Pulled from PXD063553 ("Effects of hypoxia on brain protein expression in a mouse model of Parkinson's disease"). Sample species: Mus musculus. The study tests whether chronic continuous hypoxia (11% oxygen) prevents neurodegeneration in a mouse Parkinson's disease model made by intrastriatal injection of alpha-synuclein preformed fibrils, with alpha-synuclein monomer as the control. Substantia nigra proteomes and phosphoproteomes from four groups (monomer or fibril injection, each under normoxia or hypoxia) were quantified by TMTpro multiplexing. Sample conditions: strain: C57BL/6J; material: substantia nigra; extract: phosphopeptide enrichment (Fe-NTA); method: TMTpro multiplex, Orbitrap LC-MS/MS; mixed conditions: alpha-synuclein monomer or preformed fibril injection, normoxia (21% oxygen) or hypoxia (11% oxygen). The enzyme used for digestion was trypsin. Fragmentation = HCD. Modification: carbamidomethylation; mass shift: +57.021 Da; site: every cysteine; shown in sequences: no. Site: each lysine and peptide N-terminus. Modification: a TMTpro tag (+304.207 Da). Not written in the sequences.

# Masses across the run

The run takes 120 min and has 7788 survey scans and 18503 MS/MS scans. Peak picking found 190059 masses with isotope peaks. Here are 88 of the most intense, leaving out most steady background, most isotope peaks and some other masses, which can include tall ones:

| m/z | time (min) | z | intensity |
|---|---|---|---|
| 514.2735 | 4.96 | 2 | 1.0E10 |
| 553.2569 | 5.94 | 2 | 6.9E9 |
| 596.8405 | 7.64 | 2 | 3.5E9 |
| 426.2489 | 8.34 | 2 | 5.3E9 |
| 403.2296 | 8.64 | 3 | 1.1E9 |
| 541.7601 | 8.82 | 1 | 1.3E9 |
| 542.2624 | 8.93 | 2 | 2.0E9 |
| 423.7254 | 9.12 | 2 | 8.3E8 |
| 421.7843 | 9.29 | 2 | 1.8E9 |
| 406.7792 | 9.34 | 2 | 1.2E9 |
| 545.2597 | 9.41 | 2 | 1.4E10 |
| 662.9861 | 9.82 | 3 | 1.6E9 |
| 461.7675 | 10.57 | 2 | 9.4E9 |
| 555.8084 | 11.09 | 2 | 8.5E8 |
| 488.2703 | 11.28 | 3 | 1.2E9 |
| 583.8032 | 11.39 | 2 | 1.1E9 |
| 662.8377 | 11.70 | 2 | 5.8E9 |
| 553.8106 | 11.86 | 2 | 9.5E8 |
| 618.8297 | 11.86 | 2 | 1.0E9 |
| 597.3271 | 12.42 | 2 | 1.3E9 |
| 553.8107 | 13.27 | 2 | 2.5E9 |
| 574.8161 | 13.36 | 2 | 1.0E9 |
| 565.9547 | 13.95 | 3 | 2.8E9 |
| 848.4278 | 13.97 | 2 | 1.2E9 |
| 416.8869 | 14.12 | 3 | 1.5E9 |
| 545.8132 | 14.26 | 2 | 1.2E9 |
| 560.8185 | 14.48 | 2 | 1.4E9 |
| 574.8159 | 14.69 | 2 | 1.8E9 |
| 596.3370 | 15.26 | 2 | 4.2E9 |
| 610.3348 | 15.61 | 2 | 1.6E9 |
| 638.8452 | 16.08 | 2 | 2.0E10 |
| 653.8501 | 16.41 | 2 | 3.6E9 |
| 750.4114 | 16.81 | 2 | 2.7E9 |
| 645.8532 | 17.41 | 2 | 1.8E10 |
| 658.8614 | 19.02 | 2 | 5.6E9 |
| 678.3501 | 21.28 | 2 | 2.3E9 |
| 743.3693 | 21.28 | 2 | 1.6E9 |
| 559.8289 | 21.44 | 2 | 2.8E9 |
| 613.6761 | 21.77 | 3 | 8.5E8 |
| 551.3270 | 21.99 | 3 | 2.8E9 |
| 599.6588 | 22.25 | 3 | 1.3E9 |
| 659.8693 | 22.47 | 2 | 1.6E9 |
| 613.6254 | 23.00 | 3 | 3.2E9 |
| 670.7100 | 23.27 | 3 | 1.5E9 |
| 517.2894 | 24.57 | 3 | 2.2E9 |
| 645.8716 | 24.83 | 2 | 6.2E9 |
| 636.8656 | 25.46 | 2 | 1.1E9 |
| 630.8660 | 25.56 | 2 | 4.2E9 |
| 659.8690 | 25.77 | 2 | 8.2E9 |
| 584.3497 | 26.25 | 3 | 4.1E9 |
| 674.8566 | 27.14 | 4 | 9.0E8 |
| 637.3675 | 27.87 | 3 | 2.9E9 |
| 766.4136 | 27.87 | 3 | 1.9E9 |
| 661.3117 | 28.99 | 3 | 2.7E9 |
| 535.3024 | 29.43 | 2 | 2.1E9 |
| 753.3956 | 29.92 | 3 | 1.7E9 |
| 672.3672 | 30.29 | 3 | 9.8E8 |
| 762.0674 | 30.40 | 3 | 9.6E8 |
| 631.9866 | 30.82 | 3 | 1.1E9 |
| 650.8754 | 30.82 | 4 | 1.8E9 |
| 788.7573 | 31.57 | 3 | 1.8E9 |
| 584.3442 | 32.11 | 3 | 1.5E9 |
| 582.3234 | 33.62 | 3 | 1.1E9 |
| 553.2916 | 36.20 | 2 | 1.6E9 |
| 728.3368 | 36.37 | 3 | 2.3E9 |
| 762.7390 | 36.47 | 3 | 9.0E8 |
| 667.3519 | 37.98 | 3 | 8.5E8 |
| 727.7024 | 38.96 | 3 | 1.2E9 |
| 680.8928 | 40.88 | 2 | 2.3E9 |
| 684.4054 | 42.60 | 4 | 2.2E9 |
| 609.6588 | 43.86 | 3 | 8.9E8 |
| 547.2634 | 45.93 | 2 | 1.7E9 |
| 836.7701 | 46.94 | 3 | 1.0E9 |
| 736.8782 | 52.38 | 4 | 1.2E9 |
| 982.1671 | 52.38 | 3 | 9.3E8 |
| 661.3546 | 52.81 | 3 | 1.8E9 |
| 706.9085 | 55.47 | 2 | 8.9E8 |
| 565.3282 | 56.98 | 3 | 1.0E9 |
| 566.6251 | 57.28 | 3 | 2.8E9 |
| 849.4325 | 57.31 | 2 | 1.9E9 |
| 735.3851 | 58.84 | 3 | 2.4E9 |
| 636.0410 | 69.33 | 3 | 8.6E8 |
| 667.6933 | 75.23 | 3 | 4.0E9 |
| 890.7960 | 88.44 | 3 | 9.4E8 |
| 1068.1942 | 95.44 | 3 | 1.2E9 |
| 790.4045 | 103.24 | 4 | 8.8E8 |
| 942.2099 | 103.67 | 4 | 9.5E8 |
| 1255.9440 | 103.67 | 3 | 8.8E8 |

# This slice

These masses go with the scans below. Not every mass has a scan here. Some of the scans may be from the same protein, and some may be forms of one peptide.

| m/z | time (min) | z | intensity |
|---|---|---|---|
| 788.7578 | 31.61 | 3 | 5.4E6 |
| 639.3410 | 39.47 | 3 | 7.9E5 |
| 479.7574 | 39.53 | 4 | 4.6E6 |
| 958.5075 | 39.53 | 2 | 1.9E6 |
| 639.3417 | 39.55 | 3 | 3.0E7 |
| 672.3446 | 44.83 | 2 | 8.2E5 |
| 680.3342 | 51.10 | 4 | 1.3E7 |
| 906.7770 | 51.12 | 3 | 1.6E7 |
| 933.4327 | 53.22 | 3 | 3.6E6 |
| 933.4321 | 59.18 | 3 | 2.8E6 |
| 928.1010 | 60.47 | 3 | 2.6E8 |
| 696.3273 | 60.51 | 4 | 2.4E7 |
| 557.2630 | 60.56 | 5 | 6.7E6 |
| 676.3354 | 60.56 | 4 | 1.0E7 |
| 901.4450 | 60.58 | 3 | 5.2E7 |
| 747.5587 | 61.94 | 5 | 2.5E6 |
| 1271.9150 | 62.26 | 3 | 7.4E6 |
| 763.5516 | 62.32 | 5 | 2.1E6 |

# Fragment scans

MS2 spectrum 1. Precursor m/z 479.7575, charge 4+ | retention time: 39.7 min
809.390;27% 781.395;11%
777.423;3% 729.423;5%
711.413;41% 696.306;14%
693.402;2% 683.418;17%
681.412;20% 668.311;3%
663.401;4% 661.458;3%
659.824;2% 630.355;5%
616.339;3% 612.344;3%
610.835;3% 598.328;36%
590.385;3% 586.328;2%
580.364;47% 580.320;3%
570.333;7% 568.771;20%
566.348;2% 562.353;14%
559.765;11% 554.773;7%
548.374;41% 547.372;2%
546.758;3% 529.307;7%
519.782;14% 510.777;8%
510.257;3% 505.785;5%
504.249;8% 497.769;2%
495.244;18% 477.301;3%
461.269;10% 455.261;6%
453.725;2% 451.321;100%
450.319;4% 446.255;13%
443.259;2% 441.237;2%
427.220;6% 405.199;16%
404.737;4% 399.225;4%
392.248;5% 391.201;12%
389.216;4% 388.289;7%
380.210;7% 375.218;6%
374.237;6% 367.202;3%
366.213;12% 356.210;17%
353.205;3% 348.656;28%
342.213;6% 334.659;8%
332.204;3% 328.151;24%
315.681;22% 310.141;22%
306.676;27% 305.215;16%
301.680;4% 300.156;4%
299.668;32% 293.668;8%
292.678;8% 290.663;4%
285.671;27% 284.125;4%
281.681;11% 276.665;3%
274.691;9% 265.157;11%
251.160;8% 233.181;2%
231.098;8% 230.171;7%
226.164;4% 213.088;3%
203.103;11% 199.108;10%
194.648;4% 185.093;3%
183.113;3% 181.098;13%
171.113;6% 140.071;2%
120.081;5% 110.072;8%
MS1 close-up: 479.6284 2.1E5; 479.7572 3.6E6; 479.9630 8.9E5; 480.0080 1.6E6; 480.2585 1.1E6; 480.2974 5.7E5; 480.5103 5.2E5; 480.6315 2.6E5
Marked peaks: y1 451.32 | y2 580.36 | b4-98 711.41 | b3-98 598.33 | b3-98^2+ 299.67 | b3^2+ 348.66 | b4 809.39 | int(PTE) 328.15 | int(PTE-18) 310.14 | y3 681.41 | b7^2+ 568.77 | b6-18^2+ 495.24 | b4-98^2+ 356.21 | b4^2+ 405.20 | tag ion 305.22 | y2-18 562.35 | b3 696.31 | b7-98^2+ 519.78 | int(PT-18) 181.10 | y5-18^2+ 446.26 | a4 781.40 | b7-18^2+ 559.77 | y2-18^2+ 281.68 | int(TE-28) 203.10 | b2-98 461.27 | int(PT) 199.11 | b6^2+ 504.25 | H immonium 110.07 | int(TE) 231.10 | y5^2+ 455.26 | int(PT-28) 171.11 | int(PTEV) 427.22 | b1 392.25 | y6^2+ 505.79 | y1^2+ 226.16 | y3-18 663.40 | b5-98^2+ 404.74 | a3 668.31 | int(TE-18) 213.09 | y3-18^2+ 332.20 | int(LPTE) 441.24 | b9-18^2+ 659.82 | b5^2+ 453.73
Likeliest peptide: SS(ph)HLPTEVTEK
Match confidence: probable

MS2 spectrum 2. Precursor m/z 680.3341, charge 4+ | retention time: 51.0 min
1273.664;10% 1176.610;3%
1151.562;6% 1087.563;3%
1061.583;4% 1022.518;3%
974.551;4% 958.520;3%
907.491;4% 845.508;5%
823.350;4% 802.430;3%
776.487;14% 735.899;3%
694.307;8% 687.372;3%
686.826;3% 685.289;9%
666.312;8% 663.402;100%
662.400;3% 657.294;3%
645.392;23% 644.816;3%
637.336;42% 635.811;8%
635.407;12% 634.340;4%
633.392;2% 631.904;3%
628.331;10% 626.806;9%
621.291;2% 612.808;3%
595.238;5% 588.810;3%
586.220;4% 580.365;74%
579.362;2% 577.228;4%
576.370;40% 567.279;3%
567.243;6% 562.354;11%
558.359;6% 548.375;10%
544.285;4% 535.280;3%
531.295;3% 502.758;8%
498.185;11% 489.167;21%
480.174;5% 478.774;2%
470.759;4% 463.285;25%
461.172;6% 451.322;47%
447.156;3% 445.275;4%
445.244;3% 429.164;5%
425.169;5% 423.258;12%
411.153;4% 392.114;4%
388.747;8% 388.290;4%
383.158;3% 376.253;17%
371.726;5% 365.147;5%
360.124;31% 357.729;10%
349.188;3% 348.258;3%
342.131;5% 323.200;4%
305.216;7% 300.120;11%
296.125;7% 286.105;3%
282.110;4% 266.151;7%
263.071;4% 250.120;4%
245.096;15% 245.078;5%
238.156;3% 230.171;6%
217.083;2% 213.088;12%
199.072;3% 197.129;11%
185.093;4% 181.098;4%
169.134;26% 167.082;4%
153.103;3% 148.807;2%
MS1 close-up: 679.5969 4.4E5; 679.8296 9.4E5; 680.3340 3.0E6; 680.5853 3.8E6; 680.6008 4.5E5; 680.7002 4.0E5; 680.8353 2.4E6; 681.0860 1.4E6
Marked peaks: b4 663.40 | y2 580.37 | y1 451.32 | y9-98^2+ 637.34 | b3 576.37 | int(PM(ox)D) 360.12 | int(PV-28) 169.13 | b2 463.29 | b4-18 645.39 | int(PM(ox)DE) 489.17 | b1 376.25 | int(PM(ox)) 245.10 | y4 776.49 | int(PD) 213.09 | y5-98^2+ 423.26 | a4 635.41 | int(PV) 197.13 | int(PDS) 300.12 | y2-18 562.35 | a3 548.38 | y9-98 1273.66 | int(PM(ox)DEPV) 685.29 | y4^2+ 388.75 | tag ion 305.22 | b3-18 558.36 | b8 1151.56 | int(DE) 245.08 | y5-98 845.51 | int(DEP) 342.13 | int(PDSE) 429.16 | y6-98 974.55 | y7-98 1061.58 | int(PDS-18) 282.11 | int(SP) 185.09 | int(PM(ox)DEP) 586.22 | int(M(ox)D) 263.07 | b2-18 445.28 | b6 907.49 | int(M(ox)DE) 392.11 | int(SP-18) 167.08 | int(SPM(ox)D) 447.16 | b8-64 1087.56 | int(SE-18) 199.07 | a1 348.26 | b7 1022.52 | b7-64 958.52 | y8-98 1176.61 | y7-98^2+ 531.30 | y8-98^2+ 588.81 | int(SE) 217.08
Likeliest peptide: ASLSPM(ox)DEPVPDSES(ph)PVEK
Match confidence: secure

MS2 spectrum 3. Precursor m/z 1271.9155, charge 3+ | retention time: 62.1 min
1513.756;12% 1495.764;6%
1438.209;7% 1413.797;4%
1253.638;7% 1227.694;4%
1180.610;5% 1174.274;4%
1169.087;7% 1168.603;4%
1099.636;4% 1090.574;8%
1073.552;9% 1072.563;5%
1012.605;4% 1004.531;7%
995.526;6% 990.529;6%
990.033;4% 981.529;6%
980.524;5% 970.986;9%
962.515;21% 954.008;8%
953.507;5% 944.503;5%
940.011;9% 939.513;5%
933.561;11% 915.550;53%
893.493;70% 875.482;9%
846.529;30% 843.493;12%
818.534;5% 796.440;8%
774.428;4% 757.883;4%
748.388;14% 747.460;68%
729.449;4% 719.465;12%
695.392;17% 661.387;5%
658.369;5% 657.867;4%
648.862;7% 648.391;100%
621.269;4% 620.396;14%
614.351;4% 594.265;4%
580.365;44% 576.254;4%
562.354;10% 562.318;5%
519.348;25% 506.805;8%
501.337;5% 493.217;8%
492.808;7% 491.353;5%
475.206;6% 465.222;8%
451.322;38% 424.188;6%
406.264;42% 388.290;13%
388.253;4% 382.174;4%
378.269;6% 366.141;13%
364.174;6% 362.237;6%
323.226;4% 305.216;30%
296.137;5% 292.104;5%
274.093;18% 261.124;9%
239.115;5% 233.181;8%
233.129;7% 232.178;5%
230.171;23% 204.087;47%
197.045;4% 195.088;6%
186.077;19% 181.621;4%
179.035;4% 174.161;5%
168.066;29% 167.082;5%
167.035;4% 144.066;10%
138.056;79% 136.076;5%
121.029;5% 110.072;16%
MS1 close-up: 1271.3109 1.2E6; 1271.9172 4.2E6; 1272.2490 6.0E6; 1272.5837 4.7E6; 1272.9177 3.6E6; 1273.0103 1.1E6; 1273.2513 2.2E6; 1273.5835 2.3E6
Marked peaks: b3 648.39 | y5 893.49 | b4 747.46 | b6-18 915.55 | y2 580.37 | b1 406.26 | y1 451.32 | b5 846.53 | tag ion 305.22 | b2 519.35 | y6-98 962.52 | y3 695.39 | H immonium 110.07 | a3 620.40 | y10-98 1513.76 | a4 719.47 | b6 933.56 | y2-18 562.35 | y5-18 875.48 | int(PY) 261.12 | y7-98 1090.57 | y4 796.44 | y8-98 1253.64 | int(PY-28) 233.13 | a1 378.27 | int(GH) 195.09 | int(PYY) 424.19 | int(HT) 239.12 | a2 491.35 | a5 818.53 | b2-18 501.34 | int(GHT) 296.14 | Y immonium 136.08 | b9-98 1227.69 | b7-18 1012.61 | b11-98 1413.80 | b4-18 729.45 | b8-98 1099.64
Likeliest peptide: TLEVVSPS(ph)QSVT(ph)GSAGHTPYYQS(ph)PTDEK
Match confidence: favoured
Runners-up: TLEVVSPSQS(ph)VT(ph)GSAGHTPYYQS(ph)PTDEK (outside chance); TLEVVSPS(ph)QS(ph)VTGSAGHTPYYQS(ph)PTDEK (outside chance)

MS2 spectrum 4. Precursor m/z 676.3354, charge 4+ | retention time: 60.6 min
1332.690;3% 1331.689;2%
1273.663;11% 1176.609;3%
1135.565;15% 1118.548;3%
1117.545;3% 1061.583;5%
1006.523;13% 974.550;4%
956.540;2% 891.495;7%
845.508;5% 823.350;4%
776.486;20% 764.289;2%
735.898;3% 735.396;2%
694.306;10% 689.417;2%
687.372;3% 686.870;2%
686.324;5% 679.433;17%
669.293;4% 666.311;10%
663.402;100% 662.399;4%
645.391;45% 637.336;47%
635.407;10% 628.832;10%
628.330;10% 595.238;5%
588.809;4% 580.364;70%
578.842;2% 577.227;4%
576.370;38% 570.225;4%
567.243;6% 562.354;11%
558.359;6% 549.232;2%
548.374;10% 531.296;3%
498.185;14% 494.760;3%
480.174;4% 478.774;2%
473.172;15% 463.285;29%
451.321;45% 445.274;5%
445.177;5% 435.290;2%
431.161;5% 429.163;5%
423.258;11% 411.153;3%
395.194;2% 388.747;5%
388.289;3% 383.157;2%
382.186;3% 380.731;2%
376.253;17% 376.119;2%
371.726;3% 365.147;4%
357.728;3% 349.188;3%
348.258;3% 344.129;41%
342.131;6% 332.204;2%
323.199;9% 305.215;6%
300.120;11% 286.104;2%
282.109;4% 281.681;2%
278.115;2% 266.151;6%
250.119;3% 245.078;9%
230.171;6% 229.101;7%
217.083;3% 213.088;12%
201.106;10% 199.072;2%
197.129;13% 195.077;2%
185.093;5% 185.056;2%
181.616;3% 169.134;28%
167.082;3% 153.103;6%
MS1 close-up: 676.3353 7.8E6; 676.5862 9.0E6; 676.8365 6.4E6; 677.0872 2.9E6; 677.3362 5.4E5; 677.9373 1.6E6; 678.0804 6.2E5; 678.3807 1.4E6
Against scan 2, this peptide measures about 15.99 Da lighter. Shared peaks include that scan's b1, b2, b3, b4, y1, y2, y4 and y4^2+. Moved by the same mass: scan 2's b6 to 891.50, b7 to 1006.52, b8 to 1135.57.
Marked peaks: b4 663.40 | y2 580.36 | y9-98^2+ 637.34 | y1 451.32 | b4-18 645.39 | int(PMD) 344.13 | b3 576.37 | b2 463.29 | int(PV-28) 169.13 | y4 776.49 | b1 376.25 | y3 679.43 | int(PMDE) 473.17 | b8 1135.57 | int(PV) 197.13 | b7 1006.52 | int(PD) 213.09 | y2-18 562.35 | y9-98 1273.66 | y5-98^2+ 423.26 | int(PDS) 300.12 | int(PM-28) 201.11 | a3 548.37 | a4 635.41 | int(DE) 245.08 | b6 891.50 | int(PM) 229.10 | b3-18 558.36 | tag ion 305.22 | int(DEP) 342.13 | y7-98 1061.58 | y4^2+ 388.75 | y5-98 845.51 | int(PDSE) 429.16 | y9^2+ 686.32 | b2-18 445.27 | int(SP) 185.09 | int(SPMD) 431.16 | y6-98 974.55 | int(PDS-18) 282.11 | int(PMDEPV) 669.29 | y8-98^2+ 588.81 | int(PMDEP) 570.23 | int(SE) 217.08 | y11-98^2+ M+1 735.90 | int(SP-18) 167.08 | b8-18 M+1 1118.55 | y10-98^2+ M+1 687.37 | y8-98 1176.61 | a1 348.26 | b8-18 1117.55 | y7-98^2+ 531.30 | b10 M+1 1332.69 | b10 1331.69 | int(MDE) 376.12 | y11-98^2+ 735.40 | a2 435.29 | y2-18^2+ 281.68 | y10-98^2+ 686.87 | int(SE-18) 199.07
Likeliest peptide: ASLSPMDEPVPDSES(ph)PVEK
Match confidence: secure

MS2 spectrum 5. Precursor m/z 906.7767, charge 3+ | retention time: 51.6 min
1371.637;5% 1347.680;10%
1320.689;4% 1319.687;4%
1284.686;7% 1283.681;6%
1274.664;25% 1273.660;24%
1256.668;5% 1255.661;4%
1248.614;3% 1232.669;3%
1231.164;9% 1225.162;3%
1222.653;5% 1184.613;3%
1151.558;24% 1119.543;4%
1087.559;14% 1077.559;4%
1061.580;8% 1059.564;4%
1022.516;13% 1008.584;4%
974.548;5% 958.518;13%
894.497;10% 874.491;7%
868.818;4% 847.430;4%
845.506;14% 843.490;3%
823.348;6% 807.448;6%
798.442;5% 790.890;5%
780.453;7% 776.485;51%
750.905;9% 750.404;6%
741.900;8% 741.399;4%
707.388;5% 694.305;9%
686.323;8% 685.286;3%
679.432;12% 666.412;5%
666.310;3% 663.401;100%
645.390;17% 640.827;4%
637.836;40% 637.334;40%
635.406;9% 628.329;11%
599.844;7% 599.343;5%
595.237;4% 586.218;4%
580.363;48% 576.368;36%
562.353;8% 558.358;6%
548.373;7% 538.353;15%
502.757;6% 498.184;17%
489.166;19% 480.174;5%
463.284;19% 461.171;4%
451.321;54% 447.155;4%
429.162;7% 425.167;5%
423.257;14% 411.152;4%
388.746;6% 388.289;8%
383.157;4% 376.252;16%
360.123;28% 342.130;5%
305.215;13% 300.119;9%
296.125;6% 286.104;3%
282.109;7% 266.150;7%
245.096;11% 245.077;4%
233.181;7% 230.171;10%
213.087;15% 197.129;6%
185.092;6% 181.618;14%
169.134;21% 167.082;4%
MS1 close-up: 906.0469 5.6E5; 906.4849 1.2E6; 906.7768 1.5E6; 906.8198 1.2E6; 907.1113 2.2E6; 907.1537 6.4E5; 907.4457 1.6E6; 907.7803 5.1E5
The same neutral mass as scan 2, at another charge. Recurring here: that scan's b3, b4, b7, b8, y1, y2, y4 and y4^2+.
Marked peaks: b4 663.40 | y1 451.32 | y4 776.49 | y2 580.36 | y9-98^2+ M+1 637.84 | y9-98^2+ 637.33 | b3 576.37 | int(PM(ox)D) 360.12 | y9-98 M+1 1274.66 | b8 1151.56 | y9-98 1273.66 | int(PV-28) 169.13 | int(PM(ox)DE) 489.17 | b2 463.28 | b4-18 645.39 | b1 376.25 | int(PD) 213.09 | y5-98 845.51 | y5-98^2+ 423.26 | b8-64 1087.56 | tag ion 305.22 | b7 1022.52 | b7-64 958.52 | y3 679.43 | int(PM(ox)) 245.10 | b10 1347.68 | int(PDS) 300.12 | a4 635.41 | y9^2+ 686.32 | y7-98 1061.58 | y2-18 562.35 | a3 548.37 | b10-64 M+1 1284.69 | int(PDSE) 429.16 | int(PDS-18) 282.11 | int(SP) 185.09 | b3-18 558.36 | y4^2+ 388.75 | int(PV) 197.13 | b10-64 1283.68 | y9 1371.64 | y6-98 974.55 | int(DEP) 342.13 | int(PM(ox)DEP) 586.22 | int(SP-18) 167.08 | a10 M+1 1320.69 | a10 1319.69 | int(DE) 245.08 | int(SPM(ox)D) 447.16 | b9-64 1184.61 | b9 1248.61 | b6-64 843.49 | int(PM(ox)DEPV) 685.29
Likeliest peptide: ASLSPM(ox)DEPVPDSES(ph)PVEK
Match confidence: secure

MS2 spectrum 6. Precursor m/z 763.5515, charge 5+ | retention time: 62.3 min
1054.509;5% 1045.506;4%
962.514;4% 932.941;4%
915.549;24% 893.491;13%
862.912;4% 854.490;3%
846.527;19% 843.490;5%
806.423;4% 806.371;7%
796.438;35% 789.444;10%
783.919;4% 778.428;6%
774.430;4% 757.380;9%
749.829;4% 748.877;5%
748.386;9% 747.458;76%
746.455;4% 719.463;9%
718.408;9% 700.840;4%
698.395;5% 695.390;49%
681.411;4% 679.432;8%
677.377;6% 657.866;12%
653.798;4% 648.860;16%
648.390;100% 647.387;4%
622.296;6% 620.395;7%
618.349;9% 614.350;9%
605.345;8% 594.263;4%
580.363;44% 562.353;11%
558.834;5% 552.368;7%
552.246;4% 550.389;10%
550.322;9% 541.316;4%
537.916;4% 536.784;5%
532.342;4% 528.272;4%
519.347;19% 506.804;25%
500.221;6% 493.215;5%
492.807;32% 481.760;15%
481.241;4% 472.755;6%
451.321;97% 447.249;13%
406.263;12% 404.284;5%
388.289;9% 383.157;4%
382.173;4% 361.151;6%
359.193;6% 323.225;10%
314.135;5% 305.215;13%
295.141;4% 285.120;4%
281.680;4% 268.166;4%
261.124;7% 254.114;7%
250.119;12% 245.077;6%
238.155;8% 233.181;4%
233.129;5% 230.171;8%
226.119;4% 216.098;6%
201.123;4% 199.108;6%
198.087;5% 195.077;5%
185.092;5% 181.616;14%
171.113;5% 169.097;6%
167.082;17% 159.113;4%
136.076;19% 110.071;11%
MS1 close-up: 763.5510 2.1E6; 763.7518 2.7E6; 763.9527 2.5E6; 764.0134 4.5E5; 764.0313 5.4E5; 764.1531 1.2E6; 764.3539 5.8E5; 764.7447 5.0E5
Marked peaks: b3 648.39 | y1 451.32 | b4 747.46 | y3 695.39 | y2 580.36 | y4 796.44 | b6-98 915.55 | Y immonium 136.08 | b2 519.35 | b5 846.53 | int(PS-18) 167.08 | y6-98^2+ 481.76 | y5^2+ 447.25 | y5 893.49 | tag ion 305.22 | b1 406.26 | y2-18 562.35 | H immonium 110.07 | a4 719.46 | y10-98^2+ 757.38 | y10^2+ 806.37 | a3 620.40 | int(PY) 261.12 | y4-18 778.43 | y3-18 677.38 | int(TP) 199.11 | int(DE) 245.08 | int(SQ) 216.10 | int(SQ-18) 198.09 | int(TP-28) 171.11 | int(PY-28) 233.13 | int(PS) 185.09 | int(PTD) 314.14 | y6-98 962.51 | y2-18^2+ 281.68 | int(PYYQ) 552.25
Likeliest peptide: TLEVVS(ph)PSQSVT(ph)GSAGHTPYYQS(ph)PTDEK
Match confidence: favoured
Runners-up: TLEVVS(ph)PSQSVTGSAGHTPY(ph)YQS(ph)PTDEK (outside chance)

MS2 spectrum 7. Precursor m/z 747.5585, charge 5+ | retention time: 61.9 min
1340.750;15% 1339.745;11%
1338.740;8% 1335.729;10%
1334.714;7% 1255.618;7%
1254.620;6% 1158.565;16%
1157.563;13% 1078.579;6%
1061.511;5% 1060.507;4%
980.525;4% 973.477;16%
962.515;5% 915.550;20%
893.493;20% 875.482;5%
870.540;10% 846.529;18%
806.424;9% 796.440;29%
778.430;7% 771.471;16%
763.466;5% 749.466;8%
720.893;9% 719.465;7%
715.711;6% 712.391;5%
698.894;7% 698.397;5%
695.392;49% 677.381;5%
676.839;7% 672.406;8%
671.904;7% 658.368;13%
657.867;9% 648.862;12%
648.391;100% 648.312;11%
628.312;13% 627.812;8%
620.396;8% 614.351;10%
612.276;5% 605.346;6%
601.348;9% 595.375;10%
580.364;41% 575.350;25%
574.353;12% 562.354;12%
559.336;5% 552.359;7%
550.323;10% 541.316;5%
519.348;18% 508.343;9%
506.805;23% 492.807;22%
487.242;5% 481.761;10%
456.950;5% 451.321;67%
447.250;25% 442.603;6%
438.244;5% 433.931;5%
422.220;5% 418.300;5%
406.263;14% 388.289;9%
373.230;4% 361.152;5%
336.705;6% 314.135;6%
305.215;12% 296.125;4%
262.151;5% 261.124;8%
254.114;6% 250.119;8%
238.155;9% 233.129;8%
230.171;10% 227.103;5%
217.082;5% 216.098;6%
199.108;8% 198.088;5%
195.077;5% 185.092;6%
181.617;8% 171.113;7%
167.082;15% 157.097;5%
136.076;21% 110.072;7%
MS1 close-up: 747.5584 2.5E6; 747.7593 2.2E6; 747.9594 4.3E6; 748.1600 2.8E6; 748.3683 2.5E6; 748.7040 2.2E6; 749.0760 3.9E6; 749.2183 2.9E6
Marked peaks: b3 648.39 | y1 451.32 | y3 695.39 | y2 580.36 | y4 796.44 | y5^2+ 447.25 | Y immonium 136.08 | y5 893.49 | b6-98 915.55 | b2 519.35 | b5 846.53 | int(PS-18) 167.08 | b1 406.26 | tag ion 305.22 | y2-18 562.35 | y6-98^2+ 481.76 | int(PY) 261.12 | a3 620.40 | int(PY-28) 233.13 | int(TP) 199.11 | H immonium 110.07 | int(TP-28) 171.11 | y4-18 778.43 | int(PS) 185.09 | int(PTD) 314.14 | int(SQ) 216.10 | int(TD) 217.08 | y5-18 875.48 | y3-18 677.38 | int(PS-28) 157.10 | y5-18^2+ 438.24 | y6-98 962.52 | int(SQ-18) 198.09 | int(PTD-18) 296.13
Likeliest peptide: TLEVVS(ph)PSQSVTGSAGHTPYYQS(ph)PTDEK
Match confidence: uncertain
Runners-up: TLEVVS(ph)PSQSVTGSAGHT(ph)PYYQSPTDEK (outside chance); TLEVVS(ph)PSQSVTGS(ph)AGHTPYYQSPTDEK (outside chance); TLEVVS(ph)PSQSVT(ph)GSAGHTPYYQSPTDEK (outside chance)

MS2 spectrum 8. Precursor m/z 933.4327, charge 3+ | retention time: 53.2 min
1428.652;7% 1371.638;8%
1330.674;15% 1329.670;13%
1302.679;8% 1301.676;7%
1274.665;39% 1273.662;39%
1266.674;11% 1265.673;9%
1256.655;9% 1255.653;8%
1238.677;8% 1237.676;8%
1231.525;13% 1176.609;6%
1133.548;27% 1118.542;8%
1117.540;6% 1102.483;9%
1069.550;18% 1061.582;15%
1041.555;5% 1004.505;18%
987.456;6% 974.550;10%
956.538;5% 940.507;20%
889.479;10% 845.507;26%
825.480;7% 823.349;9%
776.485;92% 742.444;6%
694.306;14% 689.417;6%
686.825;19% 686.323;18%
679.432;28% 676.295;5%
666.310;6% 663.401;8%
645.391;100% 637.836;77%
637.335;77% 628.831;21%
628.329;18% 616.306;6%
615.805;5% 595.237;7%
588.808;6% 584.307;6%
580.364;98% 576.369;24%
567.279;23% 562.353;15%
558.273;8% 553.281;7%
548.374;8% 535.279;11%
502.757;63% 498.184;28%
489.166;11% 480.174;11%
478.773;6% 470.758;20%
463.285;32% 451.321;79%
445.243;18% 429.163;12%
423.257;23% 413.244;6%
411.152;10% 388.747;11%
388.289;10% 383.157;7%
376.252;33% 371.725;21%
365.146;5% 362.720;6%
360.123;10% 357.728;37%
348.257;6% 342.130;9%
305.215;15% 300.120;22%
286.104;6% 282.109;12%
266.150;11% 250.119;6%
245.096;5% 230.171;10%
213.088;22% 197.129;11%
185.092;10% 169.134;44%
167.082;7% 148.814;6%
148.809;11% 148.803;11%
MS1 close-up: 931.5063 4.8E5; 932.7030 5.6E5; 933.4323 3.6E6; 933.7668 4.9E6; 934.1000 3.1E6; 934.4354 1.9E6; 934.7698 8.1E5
Compared with scan 5, this peptide measures about 79.97 Da heavier. The peaks in common include scan 5's b3, y1, y2, y3, y4, y4^2+, y9 and y9^2+. Shifted by that mass: scan 5's b7 to 1102.48, b8 to 1231.53.
Marked peaks: b4-98 645.39 | y2 580.36 | y4 776.49 | y1 451.32 | y9-98^2+ M+1 637.84 | y9-98^2+ 637.34 | int(PV-28) 169.13 | y9-98 M+1 1274.67 | y9-98 1273.66 | b1 376.25 | b2 463.29 | y3 679.43 | b8-98 1133.55 | y5-98 845.51 | b3 576.37 | y5-98^2+ 423.26 | int(PD) 213.09 | int(PDS) 300.12 | y9^2+ M+1 686.83 | y9^2+ 686.32 | b7-98 1004.51 | tag ion 305.22 | y7-98 1061.58 | b10-98 M+1 1330.67 | y2-18 562.35 | b10-98 1329.67 | b8 1231.53 | int(PDS-18) 282.11 | int(PDSE) 429.16 | y4^2+ 388.75 | int(PV) 197.13 | int(PM(ox)DE) 489.17 | int(PD-28) 185.09 | y6-98 974.55 | b6-98 889.48 | int(PM(ox)D) 360.12 | b7 1102.48 | int(DEP) 342.13 | a3 548.37 | y9 1371.64 | y8-98 1176.61 | y8-98^2+ 588.81 | b5-98 742.44 | a1 348.26 | b6 987.46 | int(PM(ox)) 245.10
Likeliest peptide: ASLS(ph)PM(ox)DEPVPDSES(ph)PVEK
Match confidence: secure

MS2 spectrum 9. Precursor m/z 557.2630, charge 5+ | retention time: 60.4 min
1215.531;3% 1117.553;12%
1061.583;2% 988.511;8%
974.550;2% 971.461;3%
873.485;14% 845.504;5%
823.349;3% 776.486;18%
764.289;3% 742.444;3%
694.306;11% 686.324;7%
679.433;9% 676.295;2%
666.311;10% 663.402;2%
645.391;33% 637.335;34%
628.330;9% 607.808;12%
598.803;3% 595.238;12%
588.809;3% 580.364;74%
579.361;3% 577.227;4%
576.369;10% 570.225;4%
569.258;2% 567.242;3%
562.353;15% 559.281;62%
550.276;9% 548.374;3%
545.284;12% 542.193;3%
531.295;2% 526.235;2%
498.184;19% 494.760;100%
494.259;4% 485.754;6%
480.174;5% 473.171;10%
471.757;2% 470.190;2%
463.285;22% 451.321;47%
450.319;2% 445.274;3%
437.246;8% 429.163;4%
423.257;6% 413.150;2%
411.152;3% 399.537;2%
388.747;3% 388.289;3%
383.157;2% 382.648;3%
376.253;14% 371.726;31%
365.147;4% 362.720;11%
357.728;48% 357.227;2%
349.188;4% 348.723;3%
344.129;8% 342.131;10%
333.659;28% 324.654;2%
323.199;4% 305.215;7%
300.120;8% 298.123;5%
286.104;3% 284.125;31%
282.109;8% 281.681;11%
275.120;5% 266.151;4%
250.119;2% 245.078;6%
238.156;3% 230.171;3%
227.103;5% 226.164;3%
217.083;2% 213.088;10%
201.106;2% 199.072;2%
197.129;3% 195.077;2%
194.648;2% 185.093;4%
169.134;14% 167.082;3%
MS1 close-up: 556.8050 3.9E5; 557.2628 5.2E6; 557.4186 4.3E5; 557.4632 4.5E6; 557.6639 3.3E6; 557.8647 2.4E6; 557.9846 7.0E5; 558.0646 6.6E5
Relative to scan 4, the neutral mass is about 79.97 Da heavier. Recurring here: scan 4's b2, b3, y1, y2, y3, y4, y4^2+ and y9^2+. Shifted by that mass: that scan's b6 to 971.46, b8 to 1215.53.
Marked peaks: y2 580.36 | y1 451.32 | y9-98^2+ 637.34 | b4-98 645.39 | b2 463.29 | y4 776.49 | y2-18 562.35 | b1 376.25 | b6-98 873.49 | b8-98 1117.55 | y2-18^2+ 281.68 | b3 576.37 | int(DEP) 342.13 | int(PMDE) 473.17 | y3 679.43 | int(PDS) 300.12 | int(PMD) 344.13 | b7-98 988.51 | int(PDS-18) 282.11 | y9^2+ 686.32 | tag ion 305.22 | y5-98^2+ 423.26 | y5-98 845.50 | int(PDSE) 429.16 | int(PMDEP) 570.23 | b8 1215.53 | a3 548.37 | b5-98 742.44 | b2-18 445.27 | y4^2+ 388.75 | y8-98^2+ 588.81 | b6 971.46 | y1^2+ 226.16 | y6-98 974.55 | y7-98^2+ 531.30 | y7-98 1061.58
Likeliest peptide: ASLS(ph)PMDEPVPDSES(ph)PVEK
Match confidence: secure

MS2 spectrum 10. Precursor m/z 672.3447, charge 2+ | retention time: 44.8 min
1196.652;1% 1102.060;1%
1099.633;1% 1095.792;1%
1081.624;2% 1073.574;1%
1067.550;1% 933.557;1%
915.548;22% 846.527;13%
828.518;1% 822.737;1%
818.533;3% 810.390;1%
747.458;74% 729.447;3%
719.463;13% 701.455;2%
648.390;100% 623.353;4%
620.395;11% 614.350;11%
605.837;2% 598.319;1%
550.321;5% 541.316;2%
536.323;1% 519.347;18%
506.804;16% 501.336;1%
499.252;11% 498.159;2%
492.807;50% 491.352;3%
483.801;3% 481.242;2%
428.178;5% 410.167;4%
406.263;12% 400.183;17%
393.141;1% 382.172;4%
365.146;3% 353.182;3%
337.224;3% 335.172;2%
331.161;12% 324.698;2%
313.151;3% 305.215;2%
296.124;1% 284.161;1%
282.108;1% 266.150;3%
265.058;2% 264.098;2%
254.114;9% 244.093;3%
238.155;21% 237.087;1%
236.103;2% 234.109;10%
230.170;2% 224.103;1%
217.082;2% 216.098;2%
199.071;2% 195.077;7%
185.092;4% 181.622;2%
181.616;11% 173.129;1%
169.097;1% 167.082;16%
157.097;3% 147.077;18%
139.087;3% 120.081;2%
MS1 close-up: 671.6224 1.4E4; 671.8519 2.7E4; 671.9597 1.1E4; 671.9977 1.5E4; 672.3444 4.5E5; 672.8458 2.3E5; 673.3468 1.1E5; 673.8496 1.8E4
Marked peaks: b3 648.39 | b4 747.46 | b6-98 915.55 | b2 519.35 | y1 147.08 | y4-98 400.18 | int(PS-18) 167.08 | a4 719.46 | b5 846.53 | b1 406.26 | y3 331.16 | y5-98 499.25 | a3 620.40 | y2 234.11 | int(PS) 185.09 | precursor-98^2+ 623.35 | b4-18 729.45 | int(PS-28) 157.10 | y3-18 313.15 | a5 818.53 | a2 491.35 | int(S(ph)P) 265.06 | tag ion 305.22 | y4 498.16 | y2-18 216.10 | y2-17 217.08 | b8-98 1099.63 | b2-18 501.34 | b5-18 828.52 | y6-98 598.32
Likeliest peptide: TLEVVS(ph)PSQ
Match confidence: secure

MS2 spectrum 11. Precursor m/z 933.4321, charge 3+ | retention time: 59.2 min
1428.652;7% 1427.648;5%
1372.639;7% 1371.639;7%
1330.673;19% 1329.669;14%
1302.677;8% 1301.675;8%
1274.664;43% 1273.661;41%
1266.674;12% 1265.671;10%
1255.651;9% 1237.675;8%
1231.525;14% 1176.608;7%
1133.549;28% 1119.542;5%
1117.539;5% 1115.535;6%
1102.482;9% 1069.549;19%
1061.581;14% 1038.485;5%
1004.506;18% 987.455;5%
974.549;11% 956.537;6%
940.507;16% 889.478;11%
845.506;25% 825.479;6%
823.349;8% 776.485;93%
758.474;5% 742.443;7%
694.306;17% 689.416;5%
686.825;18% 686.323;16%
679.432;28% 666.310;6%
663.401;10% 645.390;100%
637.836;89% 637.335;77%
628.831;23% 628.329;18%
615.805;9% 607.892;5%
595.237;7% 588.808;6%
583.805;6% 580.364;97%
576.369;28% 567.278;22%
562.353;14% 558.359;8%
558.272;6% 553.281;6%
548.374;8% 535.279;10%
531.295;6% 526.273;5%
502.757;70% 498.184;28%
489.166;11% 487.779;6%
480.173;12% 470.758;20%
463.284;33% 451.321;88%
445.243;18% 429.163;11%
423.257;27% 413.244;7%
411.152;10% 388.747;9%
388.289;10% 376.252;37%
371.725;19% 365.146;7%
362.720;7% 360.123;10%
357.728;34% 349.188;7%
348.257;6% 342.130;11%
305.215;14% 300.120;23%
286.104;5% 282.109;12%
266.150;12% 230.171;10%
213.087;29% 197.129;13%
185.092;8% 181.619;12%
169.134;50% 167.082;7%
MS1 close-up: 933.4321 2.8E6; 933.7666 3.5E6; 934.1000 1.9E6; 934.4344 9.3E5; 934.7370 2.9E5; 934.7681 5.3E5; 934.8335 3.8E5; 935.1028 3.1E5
Same precursor as scan 8, but 6 min later. The peaks in common include scan 8's b8, y1, y2, y3, y4, y4^2+, y9 and y9^2+.
Marked peaks: b4-98 645.39 | y2 580.36 | y4 776.49 | y9-98^2+ M+1 637.84 | y1 451.32 | y9-98^2+ 637.34 | int(PV-28) 169.13 | y9-98 M+1 1274.66 | y9-98 1273.66 | b1 376.25 | b2 463.28 | int(PD) 213.09 | y3 679.43 | b8-98 1133.55 | b3 576.37 | y5-98^2+ 423.26 | y5-98 845.51 | int(PDS) 300.12 | b10-98 M+1 1330.67 | y9^2+ M+1 686.83 | b7-98 1004.51 | y9^2+ 686.32 | tag ion 305.22 | y7-98 1061.58 | b10-98 1329.67 | y2-18 562.35 | b8 1231.53 | int(PV) 197.13 | int(PDS-18) 282.11 | int(PM(ox)DE) 489.17 | int(PDSE) 429.16 | y6-98 974.55 | b6-98 889.48 | int(DEP) 342.13 | int(PM(ox)D) 360.12 | b7 1102.48 | y4^2+ 388.75 | a3 548.37 | int(PD-28) 185.09 | b3-18 558.36 | y8-98 1176.61 | b5-98 742.44 | y9 M+1 1372.64 | b10 M+1 1428.65 | y9 1371.64 | y7-98^2+ 531.30 | y8-98^2+ 588.81 | a1 348.26 | y6-98^2+ 487.78 | b10 1427.65 | b6 987.46 | y4-18 758.47 | b7-64 1038.49
Likeliest peptide: ASLS(ph)PM(ox)DEPVPDSES(ph)PVEK
Match confidence: secure

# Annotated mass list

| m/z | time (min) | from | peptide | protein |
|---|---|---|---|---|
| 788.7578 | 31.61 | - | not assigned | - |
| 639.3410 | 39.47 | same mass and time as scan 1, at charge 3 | SS(ph)HLPTEVTEK | Map1b |
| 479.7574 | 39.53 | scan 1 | SS(ph)HLPTEVTEK | Map1b |
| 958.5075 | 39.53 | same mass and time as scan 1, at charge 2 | SS(ph)HLPTEVTEK | Map1b |
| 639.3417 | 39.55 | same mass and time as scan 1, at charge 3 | SS(ph)HLPTEVTEK | Map1b |
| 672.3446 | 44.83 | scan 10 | TLEVVS(ph)PSQ | Map1b |
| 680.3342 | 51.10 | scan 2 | ASLSPM(ox)DEPVPDSES(ph)PVEK | Map1b |
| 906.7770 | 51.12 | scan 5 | ASLSPM(ox)DEPVPDSES(ph)PVEK | Map1b |
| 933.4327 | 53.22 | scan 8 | ASLS(ph)PM(ox)DEPVPDSES(ph)PVEK | Map1b |
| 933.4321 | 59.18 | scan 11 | ASLS(ph)PM(ox)DEPVPDSES(ph)PVEK | Map1b |
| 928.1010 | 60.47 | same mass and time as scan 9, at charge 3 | ASLS(ph)PMDEPVPDSES(ph)PVEK | Map1b |
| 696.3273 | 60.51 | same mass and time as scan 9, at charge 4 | ASLS(ph)PMDEPVPDSES(ph)PVEK | Map1b |
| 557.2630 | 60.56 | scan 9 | ASLS(ph)PMDEPVPDSES(ph)PVEK | Map1b |
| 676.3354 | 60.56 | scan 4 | ASLSPMDEPVPDSES(ph)PVEK | Map1b |
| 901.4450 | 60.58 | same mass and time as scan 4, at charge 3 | ASLSPMDEPVPDSES(ph)PVEK | Map1b |
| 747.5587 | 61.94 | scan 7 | TLEVVS(ph)PSQSVTGSAGHTPYYQS(ph)PTDEK (only a guess) | Map1b, if the peptide is right |
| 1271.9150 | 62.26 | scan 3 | TLEVVSPS(ph)QSVT(ph)GSAGHTPYYQS(ph)PTDEK (site uncertain) | Map1b |
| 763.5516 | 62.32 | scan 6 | TLEVVS(ph)PSQSVT(ph)GSAGHTPYYQS(ph)PTDEK (site uncertain) | Map1b |

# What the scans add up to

- Scans 1, 2, 3, 4, 5, 6, 8, 9, 10 and 11: 4 peptides of Microtubule-associated protein 1B (Map1b, P14873). These scans cover residues 1312-1350 and 1370-1388 of its 2464 residues. Scan 7 may belong here too.